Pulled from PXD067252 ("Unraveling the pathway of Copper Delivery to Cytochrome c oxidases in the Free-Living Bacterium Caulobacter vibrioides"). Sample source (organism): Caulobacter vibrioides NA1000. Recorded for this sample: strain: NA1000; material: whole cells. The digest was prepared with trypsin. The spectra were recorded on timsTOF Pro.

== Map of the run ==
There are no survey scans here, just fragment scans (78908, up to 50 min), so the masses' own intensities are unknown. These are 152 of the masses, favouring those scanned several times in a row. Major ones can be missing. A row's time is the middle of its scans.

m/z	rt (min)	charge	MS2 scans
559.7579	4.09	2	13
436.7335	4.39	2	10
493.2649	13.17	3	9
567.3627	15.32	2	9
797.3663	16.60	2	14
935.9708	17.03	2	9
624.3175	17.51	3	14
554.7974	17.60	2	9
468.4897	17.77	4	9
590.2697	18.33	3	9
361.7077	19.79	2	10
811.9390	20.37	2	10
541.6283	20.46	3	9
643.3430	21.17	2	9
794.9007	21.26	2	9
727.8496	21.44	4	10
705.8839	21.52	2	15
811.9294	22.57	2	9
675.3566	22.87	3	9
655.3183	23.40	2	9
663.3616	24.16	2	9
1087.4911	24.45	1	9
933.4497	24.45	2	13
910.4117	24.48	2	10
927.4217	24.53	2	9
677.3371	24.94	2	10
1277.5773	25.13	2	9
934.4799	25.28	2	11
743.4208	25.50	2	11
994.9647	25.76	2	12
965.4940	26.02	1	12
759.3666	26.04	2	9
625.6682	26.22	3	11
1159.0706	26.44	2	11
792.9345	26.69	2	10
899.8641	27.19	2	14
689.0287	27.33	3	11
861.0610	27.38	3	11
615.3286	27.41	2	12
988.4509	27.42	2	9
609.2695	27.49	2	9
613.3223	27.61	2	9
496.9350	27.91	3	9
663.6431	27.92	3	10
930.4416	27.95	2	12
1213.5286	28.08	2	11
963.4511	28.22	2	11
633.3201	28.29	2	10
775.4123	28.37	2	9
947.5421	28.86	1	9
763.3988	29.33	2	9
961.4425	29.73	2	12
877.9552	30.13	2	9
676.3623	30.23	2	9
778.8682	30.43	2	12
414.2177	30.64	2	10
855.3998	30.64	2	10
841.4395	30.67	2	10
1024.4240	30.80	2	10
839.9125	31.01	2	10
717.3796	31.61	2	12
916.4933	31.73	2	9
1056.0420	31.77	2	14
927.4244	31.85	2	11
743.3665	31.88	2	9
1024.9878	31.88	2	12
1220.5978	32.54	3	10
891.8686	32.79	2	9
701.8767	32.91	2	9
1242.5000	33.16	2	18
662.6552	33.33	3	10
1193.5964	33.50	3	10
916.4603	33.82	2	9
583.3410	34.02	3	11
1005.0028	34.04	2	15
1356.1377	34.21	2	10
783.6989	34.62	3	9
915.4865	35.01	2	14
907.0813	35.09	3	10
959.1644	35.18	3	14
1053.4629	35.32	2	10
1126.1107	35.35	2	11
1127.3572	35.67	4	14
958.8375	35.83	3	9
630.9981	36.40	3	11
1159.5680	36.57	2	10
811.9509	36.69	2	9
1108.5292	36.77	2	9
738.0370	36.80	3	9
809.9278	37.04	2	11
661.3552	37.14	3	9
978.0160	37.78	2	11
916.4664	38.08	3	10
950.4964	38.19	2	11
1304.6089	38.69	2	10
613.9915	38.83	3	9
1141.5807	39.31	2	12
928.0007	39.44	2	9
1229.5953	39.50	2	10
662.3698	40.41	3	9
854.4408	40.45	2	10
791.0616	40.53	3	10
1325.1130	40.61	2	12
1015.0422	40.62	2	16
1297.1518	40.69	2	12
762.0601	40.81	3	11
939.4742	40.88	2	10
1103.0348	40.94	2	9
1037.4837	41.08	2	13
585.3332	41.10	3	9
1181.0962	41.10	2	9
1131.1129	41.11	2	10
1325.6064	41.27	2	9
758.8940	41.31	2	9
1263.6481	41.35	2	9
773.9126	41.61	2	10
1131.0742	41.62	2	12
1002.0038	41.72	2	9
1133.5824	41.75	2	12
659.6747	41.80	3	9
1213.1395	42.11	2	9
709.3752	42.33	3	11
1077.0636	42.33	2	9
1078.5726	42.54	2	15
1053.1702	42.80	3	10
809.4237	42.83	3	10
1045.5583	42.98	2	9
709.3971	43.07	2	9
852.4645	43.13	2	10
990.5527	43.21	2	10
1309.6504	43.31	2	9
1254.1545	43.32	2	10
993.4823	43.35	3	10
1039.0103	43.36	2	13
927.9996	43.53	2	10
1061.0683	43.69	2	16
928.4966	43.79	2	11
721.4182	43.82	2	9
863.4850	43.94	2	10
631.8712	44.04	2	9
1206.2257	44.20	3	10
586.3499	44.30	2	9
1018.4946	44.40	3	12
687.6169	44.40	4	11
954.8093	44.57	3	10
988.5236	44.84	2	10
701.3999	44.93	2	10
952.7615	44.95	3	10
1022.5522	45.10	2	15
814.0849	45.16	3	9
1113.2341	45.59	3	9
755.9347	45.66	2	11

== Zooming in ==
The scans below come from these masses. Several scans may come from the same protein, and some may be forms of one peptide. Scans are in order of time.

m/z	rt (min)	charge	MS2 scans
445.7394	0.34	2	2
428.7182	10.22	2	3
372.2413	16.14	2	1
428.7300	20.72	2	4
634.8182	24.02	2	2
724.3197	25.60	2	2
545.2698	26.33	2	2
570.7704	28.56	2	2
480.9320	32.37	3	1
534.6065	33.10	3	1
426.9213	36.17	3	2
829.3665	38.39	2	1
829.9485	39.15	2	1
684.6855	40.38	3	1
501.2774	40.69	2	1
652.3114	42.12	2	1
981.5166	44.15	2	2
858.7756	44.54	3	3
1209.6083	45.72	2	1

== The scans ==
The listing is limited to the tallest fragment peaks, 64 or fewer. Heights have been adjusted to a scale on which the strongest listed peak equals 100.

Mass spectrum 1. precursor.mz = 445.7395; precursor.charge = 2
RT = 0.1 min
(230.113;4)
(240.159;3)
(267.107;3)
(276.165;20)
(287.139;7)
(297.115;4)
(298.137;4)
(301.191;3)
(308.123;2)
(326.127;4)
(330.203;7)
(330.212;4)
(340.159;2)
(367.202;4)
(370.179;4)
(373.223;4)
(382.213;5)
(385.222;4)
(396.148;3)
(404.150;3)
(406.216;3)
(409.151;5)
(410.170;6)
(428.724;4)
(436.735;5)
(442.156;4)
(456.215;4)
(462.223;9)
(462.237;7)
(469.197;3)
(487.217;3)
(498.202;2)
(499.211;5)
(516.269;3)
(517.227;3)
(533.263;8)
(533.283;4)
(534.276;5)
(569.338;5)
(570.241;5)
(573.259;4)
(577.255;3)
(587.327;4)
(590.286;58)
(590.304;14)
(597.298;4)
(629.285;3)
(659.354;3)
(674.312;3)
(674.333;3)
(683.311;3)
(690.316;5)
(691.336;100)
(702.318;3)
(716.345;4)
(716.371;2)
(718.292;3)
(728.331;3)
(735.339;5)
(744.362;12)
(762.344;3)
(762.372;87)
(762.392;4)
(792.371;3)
Matched peaks: 691.34 [y7], 762.37 [y8], 590.29 [y6], 276.17 [y2], 744.36 [y8-H2O], 533.26 [y5], 462.24 [y4], 287.14 [y6-NH3++], 436.74 [prec-H2O++], 230.11 [int. ATG], 573.26 [y6-NH3], 716.35 [b8], 597.30 [b7-H2O], 674.31 [y7-NH3], 301.19 [b3]
ID: KATGAGETR
P(correct): 0.99
Protein: Transport protein (CCNA_00494, A0A0H3C5Z9)

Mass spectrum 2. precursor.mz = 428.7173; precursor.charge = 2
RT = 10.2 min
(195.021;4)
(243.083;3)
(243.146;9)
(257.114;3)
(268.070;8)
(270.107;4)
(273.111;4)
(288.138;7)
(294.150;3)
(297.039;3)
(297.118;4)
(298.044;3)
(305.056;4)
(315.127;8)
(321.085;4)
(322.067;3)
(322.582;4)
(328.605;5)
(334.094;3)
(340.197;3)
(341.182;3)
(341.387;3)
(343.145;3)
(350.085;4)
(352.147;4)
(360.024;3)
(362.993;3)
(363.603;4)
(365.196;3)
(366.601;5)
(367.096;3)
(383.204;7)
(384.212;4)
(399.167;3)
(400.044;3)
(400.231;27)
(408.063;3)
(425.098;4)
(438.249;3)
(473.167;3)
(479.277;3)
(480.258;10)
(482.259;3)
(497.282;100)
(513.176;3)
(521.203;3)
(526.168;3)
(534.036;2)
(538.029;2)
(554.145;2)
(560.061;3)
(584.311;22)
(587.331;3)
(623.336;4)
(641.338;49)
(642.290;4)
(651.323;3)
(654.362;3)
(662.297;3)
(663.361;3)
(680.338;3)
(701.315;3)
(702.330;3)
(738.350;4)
Matched peaks: 497.28 [y5], 641.34 [y7], 400.23 [y4], 584.31 [y6], 480.26 [y5-NH3], 383.20 [y4-NH3], 738.35 [y8-NH3], 623.34 [y7-H2O]
ID: TNGSPPAGR
P(correct): 0.99
Protein: Transport protein (CCNA_00494, A0A0H3C5Z9)

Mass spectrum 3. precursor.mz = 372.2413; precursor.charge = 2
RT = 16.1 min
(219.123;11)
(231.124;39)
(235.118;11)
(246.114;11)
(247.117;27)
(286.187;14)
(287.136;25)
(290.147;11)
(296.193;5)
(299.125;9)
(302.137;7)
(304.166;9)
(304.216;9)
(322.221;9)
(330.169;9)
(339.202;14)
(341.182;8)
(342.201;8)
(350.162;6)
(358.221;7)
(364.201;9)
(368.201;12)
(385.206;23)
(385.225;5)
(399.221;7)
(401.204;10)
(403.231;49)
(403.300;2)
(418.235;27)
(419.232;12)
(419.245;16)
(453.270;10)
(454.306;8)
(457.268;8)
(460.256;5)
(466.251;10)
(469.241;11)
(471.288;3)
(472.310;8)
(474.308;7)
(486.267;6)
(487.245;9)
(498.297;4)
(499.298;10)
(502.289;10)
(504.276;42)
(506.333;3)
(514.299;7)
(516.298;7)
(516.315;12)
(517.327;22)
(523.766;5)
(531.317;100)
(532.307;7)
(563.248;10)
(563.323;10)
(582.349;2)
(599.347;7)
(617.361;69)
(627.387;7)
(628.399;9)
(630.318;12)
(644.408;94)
Matched peaks: none made
ID: unassigned

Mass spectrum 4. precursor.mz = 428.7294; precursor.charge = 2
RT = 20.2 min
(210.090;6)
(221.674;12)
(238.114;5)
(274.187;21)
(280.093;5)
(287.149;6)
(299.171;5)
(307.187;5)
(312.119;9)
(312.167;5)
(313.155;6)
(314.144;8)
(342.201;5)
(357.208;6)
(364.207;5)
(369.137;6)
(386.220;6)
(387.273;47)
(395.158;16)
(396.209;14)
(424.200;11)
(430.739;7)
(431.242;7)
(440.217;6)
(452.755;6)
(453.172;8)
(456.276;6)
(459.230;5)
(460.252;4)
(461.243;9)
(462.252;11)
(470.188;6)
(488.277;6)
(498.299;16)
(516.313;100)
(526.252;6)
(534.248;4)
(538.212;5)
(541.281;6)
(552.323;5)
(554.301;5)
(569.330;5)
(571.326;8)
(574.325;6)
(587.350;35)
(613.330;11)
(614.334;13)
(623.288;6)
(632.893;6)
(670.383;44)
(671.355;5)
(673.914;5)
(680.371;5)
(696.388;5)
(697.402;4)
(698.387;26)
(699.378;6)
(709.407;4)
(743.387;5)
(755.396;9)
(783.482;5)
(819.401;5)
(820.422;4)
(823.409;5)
Matched peaks: 516.31 [y4], 387.27 [y3], 670.38 [y6], 587.35 [y5], 274.19 [y2], 498.30 [y4-H2O], 470.19 [b5], 342.20 [int. ELV]
ID: GET[-18.0106]AELVR
P(correct): 0.90
Protein: Chemoreceptor McpA (mcpA, Q00986)

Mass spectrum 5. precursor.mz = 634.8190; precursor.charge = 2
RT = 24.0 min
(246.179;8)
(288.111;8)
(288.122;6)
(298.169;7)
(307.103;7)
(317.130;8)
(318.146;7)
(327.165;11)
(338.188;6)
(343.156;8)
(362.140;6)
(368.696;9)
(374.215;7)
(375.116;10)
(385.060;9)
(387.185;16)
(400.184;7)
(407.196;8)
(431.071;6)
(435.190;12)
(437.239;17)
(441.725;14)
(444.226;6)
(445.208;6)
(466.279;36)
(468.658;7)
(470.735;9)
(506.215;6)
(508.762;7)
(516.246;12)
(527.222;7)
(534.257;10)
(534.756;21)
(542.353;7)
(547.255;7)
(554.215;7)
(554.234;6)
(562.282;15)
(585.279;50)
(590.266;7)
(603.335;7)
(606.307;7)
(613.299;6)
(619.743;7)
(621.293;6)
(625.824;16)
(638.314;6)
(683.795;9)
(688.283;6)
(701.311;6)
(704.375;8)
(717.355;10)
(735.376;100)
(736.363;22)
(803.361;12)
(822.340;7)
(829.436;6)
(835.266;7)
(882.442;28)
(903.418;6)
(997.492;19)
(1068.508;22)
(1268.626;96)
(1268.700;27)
Matched peaks: 735.38 [y6], 1268.63 [prec], 585.28 [y10++], 466.28 [y3], 882.44 [y7], 1068.51 [y9], 534.76 [y9++], 387.19 [b4], 441.73 [y7++], 516.25 [b5-H2O], 803.36 [b8], 534.26 [b5], 717.36 [y6-H2O], 638.31 [y5], 613.30 [b6-H2O], 621.29 [y5-NH3]
ID: VTADFPGDYRK
P(correct): 0.99
Protein: Chemoreceptor McpA (mcpA, Q00986)

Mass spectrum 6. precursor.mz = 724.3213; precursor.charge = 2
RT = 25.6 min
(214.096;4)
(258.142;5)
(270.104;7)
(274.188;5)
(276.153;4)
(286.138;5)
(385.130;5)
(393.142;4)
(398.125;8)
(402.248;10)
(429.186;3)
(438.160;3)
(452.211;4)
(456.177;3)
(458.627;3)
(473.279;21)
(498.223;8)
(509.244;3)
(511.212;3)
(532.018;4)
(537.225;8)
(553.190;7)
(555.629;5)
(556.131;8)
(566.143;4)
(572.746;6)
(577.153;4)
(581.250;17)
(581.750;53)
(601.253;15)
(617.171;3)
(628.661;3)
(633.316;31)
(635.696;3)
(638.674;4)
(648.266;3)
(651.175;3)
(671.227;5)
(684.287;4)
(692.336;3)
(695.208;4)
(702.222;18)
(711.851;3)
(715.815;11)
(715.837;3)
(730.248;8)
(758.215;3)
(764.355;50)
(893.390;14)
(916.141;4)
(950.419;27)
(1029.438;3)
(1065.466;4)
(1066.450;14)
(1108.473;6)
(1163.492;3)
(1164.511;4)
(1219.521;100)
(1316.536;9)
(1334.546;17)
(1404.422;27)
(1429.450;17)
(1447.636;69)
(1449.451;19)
Matched peaks: 1219.52 [y11], 1447.64 [prec], 581.75 [y10++], 764.36 [y6], 633.32 [y5], 950.42 [y8], 473.28 [y4], 1334.55 [y12], 601.25 [y11-H2O++], 893.39 [y7], 715.82 [prec-NH3++], 402.25 [y3], 1316.54 [y12-H2O], 537.23 [b6-H2O], 498.22 [b5], 572.75 [y10-H2O++], 286.14 [b3], 258.14 [a3], 274.19 [y2], 1065.47 [y9], 684.29 [b7]
ID: IDGPDGEMC[+57.0215]AQVR
P(correct): 0.99
Protein: Thioesterase (CCNA_02592, A0A0H3CAX7)

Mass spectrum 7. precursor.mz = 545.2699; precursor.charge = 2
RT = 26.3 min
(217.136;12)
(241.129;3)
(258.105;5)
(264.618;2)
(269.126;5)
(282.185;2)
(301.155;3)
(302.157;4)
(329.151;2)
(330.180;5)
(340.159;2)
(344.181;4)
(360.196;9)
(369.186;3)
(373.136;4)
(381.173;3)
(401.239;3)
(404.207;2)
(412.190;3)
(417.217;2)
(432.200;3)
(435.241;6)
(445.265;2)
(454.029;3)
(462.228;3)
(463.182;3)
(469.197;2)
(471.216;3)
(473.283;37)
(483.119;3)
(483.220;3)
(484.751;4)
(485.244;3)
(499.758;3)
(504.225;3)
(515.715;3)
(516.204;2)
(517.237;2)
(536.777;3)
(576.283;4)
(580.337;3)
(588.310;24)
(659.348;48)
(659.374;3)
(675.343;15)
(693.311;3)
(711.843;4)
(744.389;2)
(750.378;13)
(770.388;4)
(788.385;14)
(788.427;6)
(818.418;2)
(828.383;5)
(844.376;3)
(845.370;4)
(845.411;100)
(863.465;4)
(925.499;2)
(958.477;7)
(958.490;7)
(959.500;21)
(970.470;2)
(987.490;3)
Matched peaks: 845.41 [y8], 659.35 [y6], 473.28 [y4], 588.31 [y5], 788.39 [y7], 217.14 [a2], 360.20 [y3], 958.49 [y9], 828.38 [y8-NH3], 330.18 [y6++], 373.14 [int. GEAD], 302.16 [b3], 770.39 [y7-H2O]
ID: MLGEADIGQR
P(correct): 0.99
Protein: ABC3 transporter permease C-terminal domain-containing protein (CC_2090, Q9A6K3)

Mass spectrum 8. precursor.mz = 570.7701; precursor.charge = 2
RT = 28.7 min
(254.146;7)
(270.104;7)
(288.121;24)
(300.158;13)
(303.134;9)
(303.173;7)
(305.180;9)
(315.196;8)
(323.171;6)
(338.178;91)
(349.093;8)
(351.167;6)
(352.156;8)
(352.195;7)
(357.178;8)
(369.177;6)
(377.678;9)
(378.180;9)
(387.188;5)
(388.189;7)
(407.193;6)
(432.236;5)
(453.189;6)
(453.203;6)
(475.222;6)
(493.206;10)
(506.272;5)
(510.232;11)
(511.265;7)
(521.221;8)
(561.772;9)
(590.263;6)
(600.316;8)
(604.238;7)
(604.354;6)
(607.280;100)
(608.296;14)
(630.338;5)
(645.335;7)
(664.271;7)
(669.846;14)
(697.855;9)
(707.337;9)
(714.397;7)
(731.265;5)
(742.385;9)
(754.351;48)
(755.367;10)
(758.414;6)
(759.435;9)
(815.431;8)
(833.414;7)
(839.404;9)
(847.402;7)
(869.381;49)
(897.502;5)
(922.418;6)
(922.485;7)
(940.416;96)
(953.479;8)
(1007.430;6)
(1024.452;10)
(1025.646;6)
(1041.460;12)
Against scan 5, the neutral mass is about 128.10 Da lighter. Recurring here: that scan's b4. Moved by the same mass, divided by the ion's charge: scan 5's y3 to 338.18 (y2 here), y6 to 607.28 (y5 here), y7 to 754.35 (y6 here), y7++ to 377.68 (y6++ here), y9 to 940.42 (y8 here).
Matched peaks: 607.28 [y5], 940.42 [y8], 338.18 [y2], 869.38 [y7], 754.35 [y6], 288.12 [int. TAD], 1041.46 [y9], 510.23 [y4], 1024.45 [y9-NH3], 493.21 [y4-NH3], 561.77 [prec-H2O++], 377.68 [y6++], 254.15 [b3-H2O], 369.18 [b4-H2O], 453.20 [y3], 590.26 [y5-NH3], 922.42 [y8-H2O], 387.19 [b4]
ID: VTADFPGDYR
P(correct): 0.99
Protein: Chemoreceptor McpA (mcpA, Q00986)

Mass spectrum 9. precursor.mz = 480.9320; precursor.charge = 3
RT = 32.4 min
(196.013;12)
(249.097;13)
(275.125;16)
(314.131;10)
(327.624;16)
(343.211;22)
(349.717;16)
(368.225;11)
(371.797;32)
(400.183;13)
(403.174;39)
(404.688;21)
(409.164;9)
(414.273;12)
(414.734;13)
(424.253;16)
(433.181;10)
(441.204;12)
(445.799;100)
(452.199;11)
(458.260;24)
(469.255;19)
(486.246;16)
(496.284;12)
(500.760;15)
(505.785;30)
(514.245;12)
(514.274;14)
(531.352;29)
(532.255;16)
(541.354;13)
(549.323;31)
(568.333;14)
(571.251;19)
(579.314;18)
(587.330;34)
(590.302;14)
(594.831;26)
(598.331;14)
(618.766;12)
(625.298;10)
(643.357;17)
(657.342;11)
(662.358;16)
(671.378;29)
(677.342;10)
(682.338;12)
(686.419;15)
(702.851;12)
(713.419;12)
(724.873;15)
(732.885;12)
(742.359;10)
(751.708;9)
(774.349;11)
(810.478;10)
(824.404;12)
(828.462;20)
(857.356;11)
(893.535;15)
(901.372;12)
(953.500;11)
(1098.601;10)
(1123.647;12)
Matched peaks: 671.38 [y12++], 343.21 [y3], 828.46 [y7], 662.36 [y12-H2O++], 568.33 [y5-H2O], 598.33 [b11++], 514.27 [b5], 414.73 [y7++], 441.20 [y4-NH3], 1098.60 [b10]
ID: VGPLM[+15.9949]VEIKDPAR
P(correct): 0.90
Protein: ABC3 transporter permease C-terminal domain-containing protein (CC_2090, Q9A6K3)

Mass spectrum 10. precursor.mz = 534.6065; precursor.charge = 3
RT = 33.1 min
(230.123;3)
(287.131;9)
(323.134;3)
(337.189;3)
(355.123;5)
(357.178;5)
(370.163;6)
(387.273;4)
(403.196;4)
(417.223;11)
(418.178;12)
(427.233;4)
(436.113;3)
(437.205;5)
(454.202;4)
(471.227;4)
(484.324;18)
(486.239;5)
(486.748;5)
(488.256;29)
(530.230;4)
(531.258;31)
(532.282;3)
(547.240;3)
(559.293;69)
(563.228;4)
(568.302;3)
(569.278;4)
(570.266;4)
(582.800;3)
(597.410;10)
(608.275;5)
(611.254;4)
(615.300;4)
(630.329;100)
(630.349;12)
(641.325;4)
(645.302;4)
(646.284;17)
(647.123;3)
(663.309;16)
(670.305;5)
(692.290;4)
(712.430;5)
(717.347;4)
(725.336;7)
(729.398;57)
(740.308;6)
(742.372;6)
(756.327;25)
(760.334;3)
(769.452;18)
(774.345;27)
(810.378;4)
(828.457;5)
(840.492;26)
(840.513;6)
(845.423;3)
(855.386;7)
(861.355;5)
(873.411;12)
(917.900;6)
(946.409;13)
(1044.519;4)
Matched peaks: 630.33 [y6], 559.29 [y5], 729.40 [y7], 531.26 [b5], 488.26 [y4], 774.35 [b7], 756.33 [b7-H2O], 646.28 [b6], 873.41 [b8], 418.18 [b4], 417.22 [y3], 357.18 [int. QLD], 471.23 [y4-NH3]
ID: MTGQLDQVVAAANQR
P(correct): 0.99
Protein: Chemoreceptor McpA (mcpA, Q00986)

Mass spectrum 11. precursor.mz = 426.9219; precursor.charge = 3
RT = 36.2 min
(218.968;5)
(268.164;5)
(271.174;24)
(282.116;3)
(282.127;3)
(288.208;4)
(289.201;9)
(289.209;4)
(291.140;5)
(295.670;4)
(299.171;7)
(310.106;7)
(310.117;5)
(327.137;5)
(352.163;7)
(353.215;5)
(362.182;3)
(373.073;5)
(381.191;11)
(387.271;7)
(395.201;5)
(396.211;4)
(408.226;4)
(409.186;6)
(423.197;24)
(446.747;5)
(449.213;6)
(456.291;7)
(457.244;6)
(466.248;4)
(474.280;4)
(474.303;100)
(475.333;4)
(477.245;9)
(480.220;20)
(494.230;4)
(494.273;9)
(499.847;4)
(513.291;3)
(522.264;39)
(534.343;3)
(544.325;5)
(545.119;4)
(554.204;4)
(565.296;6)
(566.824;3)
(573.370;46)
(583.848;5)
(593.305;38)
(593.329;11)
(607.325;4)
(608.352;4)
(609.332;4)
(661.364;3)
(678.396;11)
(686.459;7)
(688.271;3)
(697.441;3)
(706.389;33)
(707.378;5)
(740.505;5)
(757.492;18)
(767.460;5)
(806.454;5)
Matched peaks: 474.30 [y4], 573.37 [y5], 522.26 [b5], 593.31 [b6], 706.39 [b7], 423.20 [b4], 271.17 [y2-NH3], 757.49 [y7], 678.40 [a7], 494.27 [a5], 352.16 [int. DHV], 456.29 [y4-H2O], 387.27 [y3], 686.46 [y6], 395.20 [a4], 446.75 [b9++]
ID: LGDHVALVSVLR
P(correct): 0.99
Protein: AlphaE superfamily protein (CCNA_01673, A0A0H3C9Z8)

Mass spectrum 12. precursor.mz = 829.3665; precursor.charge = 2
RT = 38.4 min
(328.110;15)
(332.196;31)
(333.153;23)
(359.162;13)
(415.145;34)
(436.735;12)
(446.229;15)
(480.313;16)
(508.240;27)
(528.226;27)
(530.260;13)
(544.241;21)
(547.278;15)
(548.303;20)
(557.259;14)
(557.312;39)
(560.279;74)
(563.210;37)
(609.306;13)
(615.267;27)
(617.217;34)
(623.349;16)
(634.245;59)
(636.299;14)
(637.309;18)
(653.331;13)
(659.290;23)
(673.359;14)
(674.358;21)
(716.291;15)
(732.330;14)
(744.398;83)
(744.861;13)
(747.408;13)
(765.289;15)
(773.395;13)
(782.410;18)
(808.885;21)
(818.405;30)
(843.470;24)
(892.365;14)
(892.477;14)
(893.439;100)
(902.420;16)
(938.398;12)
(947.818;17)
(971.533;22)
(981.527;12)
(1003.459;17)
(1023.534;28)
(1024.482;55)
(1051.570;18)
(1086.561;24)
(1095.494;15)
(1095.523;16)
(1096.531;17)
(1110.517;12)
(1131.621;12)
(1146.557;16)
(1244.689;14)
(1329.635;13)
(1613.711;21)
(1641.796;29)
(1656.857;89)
Matched peaks: 893.44 [y8], 634.25 [b6], 1024.48 [y9], 563.21 [b5], 617.22 [b6-NH3], 818.41 [y7-H2O], 508.24 [y4], 333.15 [int. FNA], 1096.53 [y10 isotope], 1095.52 [y10], 765.29 [b7], 636.30 [y5]
ID: DDFNAAMGSLQETMK
P(correct): 0.90
Protein: Chemoreceptor McpA (mcpA, Q00986)

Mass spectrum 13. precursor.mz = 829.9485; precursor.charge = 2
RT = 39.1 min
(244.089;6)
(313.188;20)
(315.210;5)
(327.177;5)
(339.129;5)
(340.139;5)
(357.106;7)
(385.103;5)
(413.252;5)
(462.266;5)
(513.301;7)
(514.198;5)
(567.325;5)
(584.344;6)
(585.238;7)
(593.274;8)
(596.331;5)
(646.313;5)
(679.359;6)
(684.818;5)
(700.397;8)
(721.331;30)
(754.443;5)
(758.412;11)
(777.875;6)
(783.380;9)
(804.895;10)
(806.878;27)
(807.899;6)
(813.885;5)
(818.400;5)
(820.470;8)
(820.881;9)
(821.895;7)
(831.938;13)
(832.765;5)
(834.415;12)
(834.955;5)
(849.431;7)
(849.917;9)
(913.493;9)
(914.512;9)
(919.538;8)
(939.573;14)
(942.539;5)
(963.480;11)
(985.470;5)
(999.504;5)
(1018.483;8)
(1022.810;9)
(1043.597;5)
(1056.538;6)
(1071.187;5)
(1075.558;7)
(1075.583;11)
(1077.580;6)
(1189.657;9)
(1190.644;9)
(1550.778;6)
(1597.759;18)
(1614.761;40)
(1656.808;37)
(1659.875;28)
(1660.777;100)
Matched peaks: 721.33 [y7], 313.19 [b3], 834.42 [y8], 593.27 [y5], 513.30 [b5], 1075.56 [y10], 584.34 [b6]
ID: LQALSAIQIGAMDATR
P(correct): 0.90
Protein: Ice nucleation protein (CCNA_01542, A0A0H3C9Q3)

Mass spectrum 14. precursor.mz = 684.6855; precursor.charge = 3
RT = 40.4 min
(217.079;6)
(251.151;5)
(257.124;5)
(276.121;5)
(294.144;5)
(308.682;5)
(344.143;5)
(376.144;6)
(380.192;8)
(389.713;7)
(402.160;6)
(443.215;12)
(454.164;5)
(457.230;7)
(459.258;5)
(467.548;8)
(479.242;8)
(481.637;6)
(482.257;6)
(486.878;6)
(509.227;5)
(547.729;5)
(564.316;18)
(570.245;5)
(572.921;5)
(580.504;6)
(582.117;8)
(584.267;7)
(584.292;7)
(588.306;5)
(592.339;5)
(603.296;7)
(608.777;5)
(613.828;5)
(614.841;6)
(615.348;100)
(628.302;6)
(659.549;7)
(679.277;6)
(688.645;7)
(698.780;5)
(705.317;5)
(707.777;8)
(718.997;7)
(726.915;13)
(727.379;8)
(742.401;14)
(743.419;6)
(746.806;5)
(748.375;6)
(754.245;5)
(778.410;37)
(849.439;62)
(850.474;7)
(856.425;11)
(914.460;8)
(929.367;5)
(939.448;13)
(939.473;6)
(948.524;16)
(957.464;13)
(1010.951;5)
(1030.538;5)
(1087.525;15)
Matched peaks: 615.35 [y5], 849.44 [y7], 778.41 [y6], 564.32 [b5], 948.52 [y8], 939.45 [b8-H2O], 957.46 [b8], 856.43 [b7], 479.24 [b8++], 727.38 [b6], 380.19 [b3], 389.71 [y6++], 939.47 [b16++], 251.15 [b2]
ID: IHEAIYETFVAYPLETR
P(correct): 0.99
Protein: AlphaE superfamily protein (CCNA_01673, A0A0H3C9Z8)

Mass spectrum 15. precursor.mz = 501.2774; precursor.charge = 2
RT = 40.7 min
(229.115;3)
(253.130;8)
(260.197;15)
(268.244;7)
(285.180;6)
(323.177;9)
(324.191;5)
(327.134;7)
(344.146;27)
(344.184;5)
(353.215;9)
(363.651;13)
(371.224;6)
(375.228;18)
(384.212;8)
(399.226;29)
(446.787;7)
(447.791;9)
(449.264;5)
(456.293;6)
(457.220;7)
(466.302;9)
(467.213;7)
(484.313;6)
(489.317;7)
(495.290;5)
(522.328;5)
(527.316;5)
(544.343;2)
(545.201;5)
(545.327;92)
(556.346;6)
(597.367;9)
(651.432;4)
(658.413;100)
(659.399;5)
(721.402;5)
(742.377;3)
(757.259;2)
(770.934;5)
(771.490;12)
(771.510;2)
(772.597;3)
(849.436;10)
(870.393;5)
Matched peaks: 658.41 [y6], 399.23 [int. DAVI], 344.15 [b3], 375.23 [y3], 229.12 [b2]
ID: IDDAVIVEK
P(correct): 0.70
Protein: Mechanosensitive ion channel protein MscS (B7Z12_13315, A0A258D260), if the peptide is right

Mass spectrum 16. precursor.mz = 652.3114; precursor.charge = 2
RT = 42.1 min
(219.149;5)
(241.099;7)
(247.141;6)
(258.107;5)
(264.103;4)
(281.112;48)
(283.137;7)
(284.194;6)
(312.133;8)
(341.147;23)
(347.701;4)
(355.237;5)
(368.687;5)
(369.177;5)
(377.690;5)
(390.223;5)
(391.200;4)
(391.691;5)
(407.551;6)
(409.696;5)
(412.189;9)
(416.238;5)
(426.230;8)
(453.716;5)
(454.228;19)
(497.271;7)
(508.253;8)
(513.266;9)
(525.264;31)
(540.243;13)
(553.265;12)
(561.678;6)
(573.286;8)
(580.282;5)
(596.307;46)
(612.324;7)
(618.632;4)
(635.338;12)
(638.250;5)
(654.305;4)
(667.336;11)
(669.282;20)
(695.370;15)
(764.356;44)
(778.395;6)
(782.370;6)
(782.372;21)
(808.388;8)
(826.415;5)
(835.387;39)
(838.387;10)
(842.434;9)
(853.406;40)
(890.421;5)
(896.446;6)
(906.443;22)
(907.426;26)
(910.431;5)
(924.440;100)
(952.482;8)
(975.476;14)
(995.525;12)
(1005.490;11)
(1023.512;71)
Matched peaks: 924.44 [b10], 1023.51 [b11], 281.11 [y2], 764.36 [b8-H2O], 853.41 [b9], 835.39 [b9-H2O], 525.26 [int. PDQLA], 341.15 [int. PDQ], 669.28 [b7], 454.23 [int. PDQL], 975.48 [y9], 635.34 [y6], 1005.49 [b11-H2O], 247.14 [int. VF], 896.45 [a10], 782.37 [b8], 219.15 [int. VF-CO], 258.11 [b3]
ID: EGAAPDQLAAVFD
P(correct): 0.99
Protein: Conserved hypothetical membrane protein (CCNA_00605, A0A0H3C669)

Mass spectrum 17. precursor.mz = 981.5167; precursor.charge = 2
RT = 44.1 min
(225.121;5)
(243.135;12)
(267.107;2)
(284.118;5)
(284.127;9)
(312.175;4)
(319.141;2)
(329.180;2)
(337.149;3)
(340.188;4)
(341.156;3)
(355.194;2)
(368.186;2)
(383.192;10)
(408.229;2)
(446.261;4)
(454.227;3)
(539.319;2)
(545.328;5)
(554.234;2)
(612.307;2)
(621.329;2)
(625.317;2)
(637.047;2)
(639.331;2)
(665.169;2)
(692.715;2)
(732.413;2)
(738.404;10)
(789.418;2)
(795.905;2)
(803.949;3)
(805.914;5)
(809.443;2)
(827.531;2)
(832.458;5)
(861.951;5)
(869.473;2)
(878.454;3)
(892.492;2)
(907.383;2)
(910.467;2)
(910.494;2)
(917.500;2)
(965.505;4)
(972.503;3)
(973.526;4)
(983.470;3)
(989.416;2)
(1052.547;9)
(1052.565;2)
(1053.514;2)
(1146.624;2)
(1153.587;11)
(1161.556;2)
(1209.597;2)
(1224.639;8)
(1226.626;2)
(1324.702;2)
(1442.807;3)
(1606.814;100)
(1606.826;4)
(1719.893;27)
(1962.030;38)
Matched peaks: 1606.81 [y15], 1962.03 [prec], 1719.89 [y16], 243.14 [b2], 1153.59 [y10], 383.19 [int. PGEV], 738.40 [b7], 284.13 [int. PGE], 1052.55 [y9], 1224.64 [y11], 832.46 [y7], 225.12 [b2-H2O], 545.33 [y5], 446.26 [y4], 454.23 [int. PGEVA], 972.50 [prec-H2O++], 329.18 [int. VATG], 639.33 [b6], 892.49 [b9-H2O], 910.49 [b9], 621.33 [b6-H2O], 809.44 [b8]
ID: ELLPGEVATGYTWVGELK
P(correct): 0.99
Protein: Thioesterase (CCNA_02592, A0A0H3CAX7)

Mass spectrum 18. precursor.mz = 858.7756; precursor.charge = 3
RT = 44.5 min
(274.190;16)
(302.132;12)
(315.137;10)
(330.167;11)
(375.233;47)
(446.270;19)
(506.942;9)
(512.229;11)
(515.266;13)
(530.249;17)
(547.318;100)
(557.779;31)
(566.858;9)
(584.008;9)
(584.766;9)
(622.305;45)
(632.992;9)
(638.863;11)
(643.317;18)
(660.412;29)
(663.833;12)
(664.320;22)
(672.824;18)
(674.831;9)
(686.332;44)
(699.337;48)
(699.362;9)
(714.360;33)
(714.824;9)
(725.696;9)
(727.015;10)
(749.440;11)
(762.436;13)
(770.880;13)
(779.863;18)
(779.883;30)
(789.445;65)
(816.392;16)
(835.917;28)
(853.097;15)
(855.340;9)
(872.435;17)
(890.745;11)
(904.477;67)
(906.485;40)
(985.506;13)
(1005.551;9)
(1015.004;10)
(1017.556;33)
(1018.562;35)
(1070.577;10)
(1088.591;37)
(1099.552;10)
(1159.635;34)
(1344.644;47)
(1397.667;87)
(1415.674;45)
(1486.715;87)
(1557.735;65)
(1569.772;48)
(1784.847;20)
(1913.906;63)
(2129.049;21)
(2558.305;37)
Matched peaks: 547.32 [y5], 1486.72 [b14], 1397.67 [b13-H2O], 904.48 [y8], 1557.74 [b15], 789.45 [y7], 699.34 [b13-H2O++], 1344.64 [b12], 375.23 [y3], 1415.67 [b13], 622.31 [b11++], 1088.59 [y10], 1018.56 [y9 isotope], 1159.64 [y11], 714.36 [b6], 1017.56 [y9], 557.78 [b10++], 660.41 [y6], 835.92 [b16++], 664.32 [b12-NH3++], 2129.05 [b20], 446.27 [y4], 672.82 [b12++], 643.32 [b5], 872.44 [b8], 274.19 [y2], 853.10 [prec-NH3+++], 985.51 [b9], 515.27 [b4], 770.88 [b15-NH3++], 302.13 [int. ETA], 330.17 [int. SLE], 1070.58 [y10-H2O]
ID: RTEQQAASLEETAAALDELTATVR
P(correct): 0.99
Protein: Chemoreceptor McpA (mcpA, Q00986)

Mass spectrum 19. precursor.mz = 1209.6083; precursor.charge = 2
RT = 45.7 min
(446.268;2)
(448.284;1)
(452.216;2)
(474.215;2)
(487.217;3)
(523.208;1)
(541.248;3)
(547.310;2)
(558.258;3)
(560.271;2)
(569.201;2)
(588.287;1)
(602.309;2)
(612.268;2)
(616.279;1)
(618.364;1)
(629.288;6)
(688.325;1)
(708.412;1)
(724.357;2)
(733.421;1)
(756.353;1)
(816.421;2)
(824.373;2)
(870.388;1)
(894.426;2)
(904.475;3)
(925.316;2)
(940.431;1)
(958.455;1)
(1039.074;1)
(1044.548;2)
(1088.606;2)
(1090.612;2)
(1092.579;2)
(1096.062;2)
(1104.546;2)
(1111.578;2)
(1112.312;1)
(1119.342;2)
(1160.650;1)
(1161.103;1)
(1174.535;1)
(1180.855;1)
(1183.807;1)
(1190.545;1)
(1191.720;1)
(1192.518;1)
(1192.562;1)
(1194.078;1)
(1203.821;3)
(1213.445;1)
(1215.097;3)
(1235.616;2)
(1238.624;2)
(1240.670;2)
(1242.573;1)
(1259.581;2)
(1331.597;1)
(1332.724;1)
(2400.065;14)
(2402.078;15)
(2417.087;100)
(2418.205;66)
Against scan 18, the neutral mass is about 156.10 Da lighter. Shared peaks include scan 18's y4, y5, y8 and y10. Shifted by that mass: scan 18's b5 to 487.22 (b4 here), b6 to 558.26 (b5 here), b13 to 1259.58 (b12 here).
Matched peaks: 2418.21 [prec], 629.29 [b6], 904.48 [y8], 487.22 [b4], 558.26 [b5], 612.27 [b6-NH3], 1088.61 [y10], 446.27 [y4], 547.31 [y5], 1259.58 [b12], 940.43 [b9-H2O], 958.46 [b9], 1242.57 [b12-NH3]
ID: TEQQAASLEETAAALDELTATVR
P(correct): 0.90
Protein: Chemoreceptor McpA (mcpA, Q00986)

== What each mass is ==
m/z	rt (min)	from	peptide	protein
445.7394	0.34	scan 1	KATGAGETR	Transport protein (A0A0H3C5Z9)
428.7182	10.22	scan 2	TNGSPPAGR	Transport protein (A0A0H3C5Z9)
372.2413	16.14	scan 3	not assigned	-
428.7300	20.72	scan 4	GET[-18.0106]AELVR	mcpA
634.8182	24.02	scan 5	VTADFPGDYRK	mcpA
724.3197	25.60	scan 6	IDGPDGEMC[+57.0215]AQVR	Thioesterase (A0A0H3CAX7)
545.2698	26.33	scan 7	MLGEADIGQR	ABC3 transporter permease C-terminal domain-containing protein (Q9A6K3)
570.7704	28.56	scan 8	VTADFPGDYR	mcpA
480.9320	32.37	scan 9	VGPLM[+15.9949]VEIKDPAR	ABC3 transporter permease C-terminal domain-containing protein (Q9A6K3)
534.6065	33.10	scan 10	MTGQLDQVVAAANQR	mcpA
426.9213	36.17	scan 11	LGDHVALVSVLR	AlphaE superfamily protein (A0A0H3C9Z8)
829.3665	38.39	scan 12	DDFNAAMGSLQETMK	mcpA
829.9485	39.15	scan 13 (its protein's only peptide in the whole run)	LQALSAIQIGAMDATR	Ice nucleation protein (A0A0H3C9Q3) (rests on one peptide)
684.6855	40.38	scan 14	IHEAIYETFVAYPLETR	AlphaE superfamily protein (A0A0H3C9Z8)
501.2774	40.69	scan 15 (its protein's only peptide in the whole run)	IDDAVIVEK (uncertain)	Mechanosensitive ion channel protein MscS (A0A258D260), if the peptide is right (rests on one peptide)
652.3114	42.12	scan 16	EGAAPDQLAAVFD	Conserved hypothetical membrane protein (A0A0H3C669)
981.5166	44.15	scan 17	ELLPGEVATGYTWVGELK	Thioesterase (A0A0H3CAX7)
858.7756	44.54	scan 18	RTEQQAASLEETAAALDELTATVR	mcpA
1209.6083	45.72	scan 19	TEQQAASLEETAAALDELTATVR	mcpA

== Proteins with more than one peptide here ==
- Scans 1 and 2: 2 peptides of Transport protein (CCNA_00494, A0A0H3C5Z9). These scans cover residues 97-105 and 138-146 of its 153 residues.
- Scans 4, 5, 8, 10, 12, 18 and 19: 7 peptides of Chemoreceptor McpA (mcpA, Q00986). These scans cover residues 163-177, 322-332, 335-349, 375-398 and 584-591 of its 657 residues.
- Scans 6 and 17: 2 peptides of Thioesterase (CCNA_02592, A0A0H3CAX7). These scans cover residues 72-89 and 99-111 of its 139 residues.
- Scans 7 and 9: 2 peptides of ABC3 transporter permease C-terminal domain-containing protein (CC_2090, Q9A6K3). These scans cover residues 287-309 of its 470 residues.
- Scans 11 and 14: 2 peptides of AlphaE superfamily protein (CCNA_01673, A0A0H3C9Z8). These scans cover residues 186-197 and 296-312 of its 315 residues.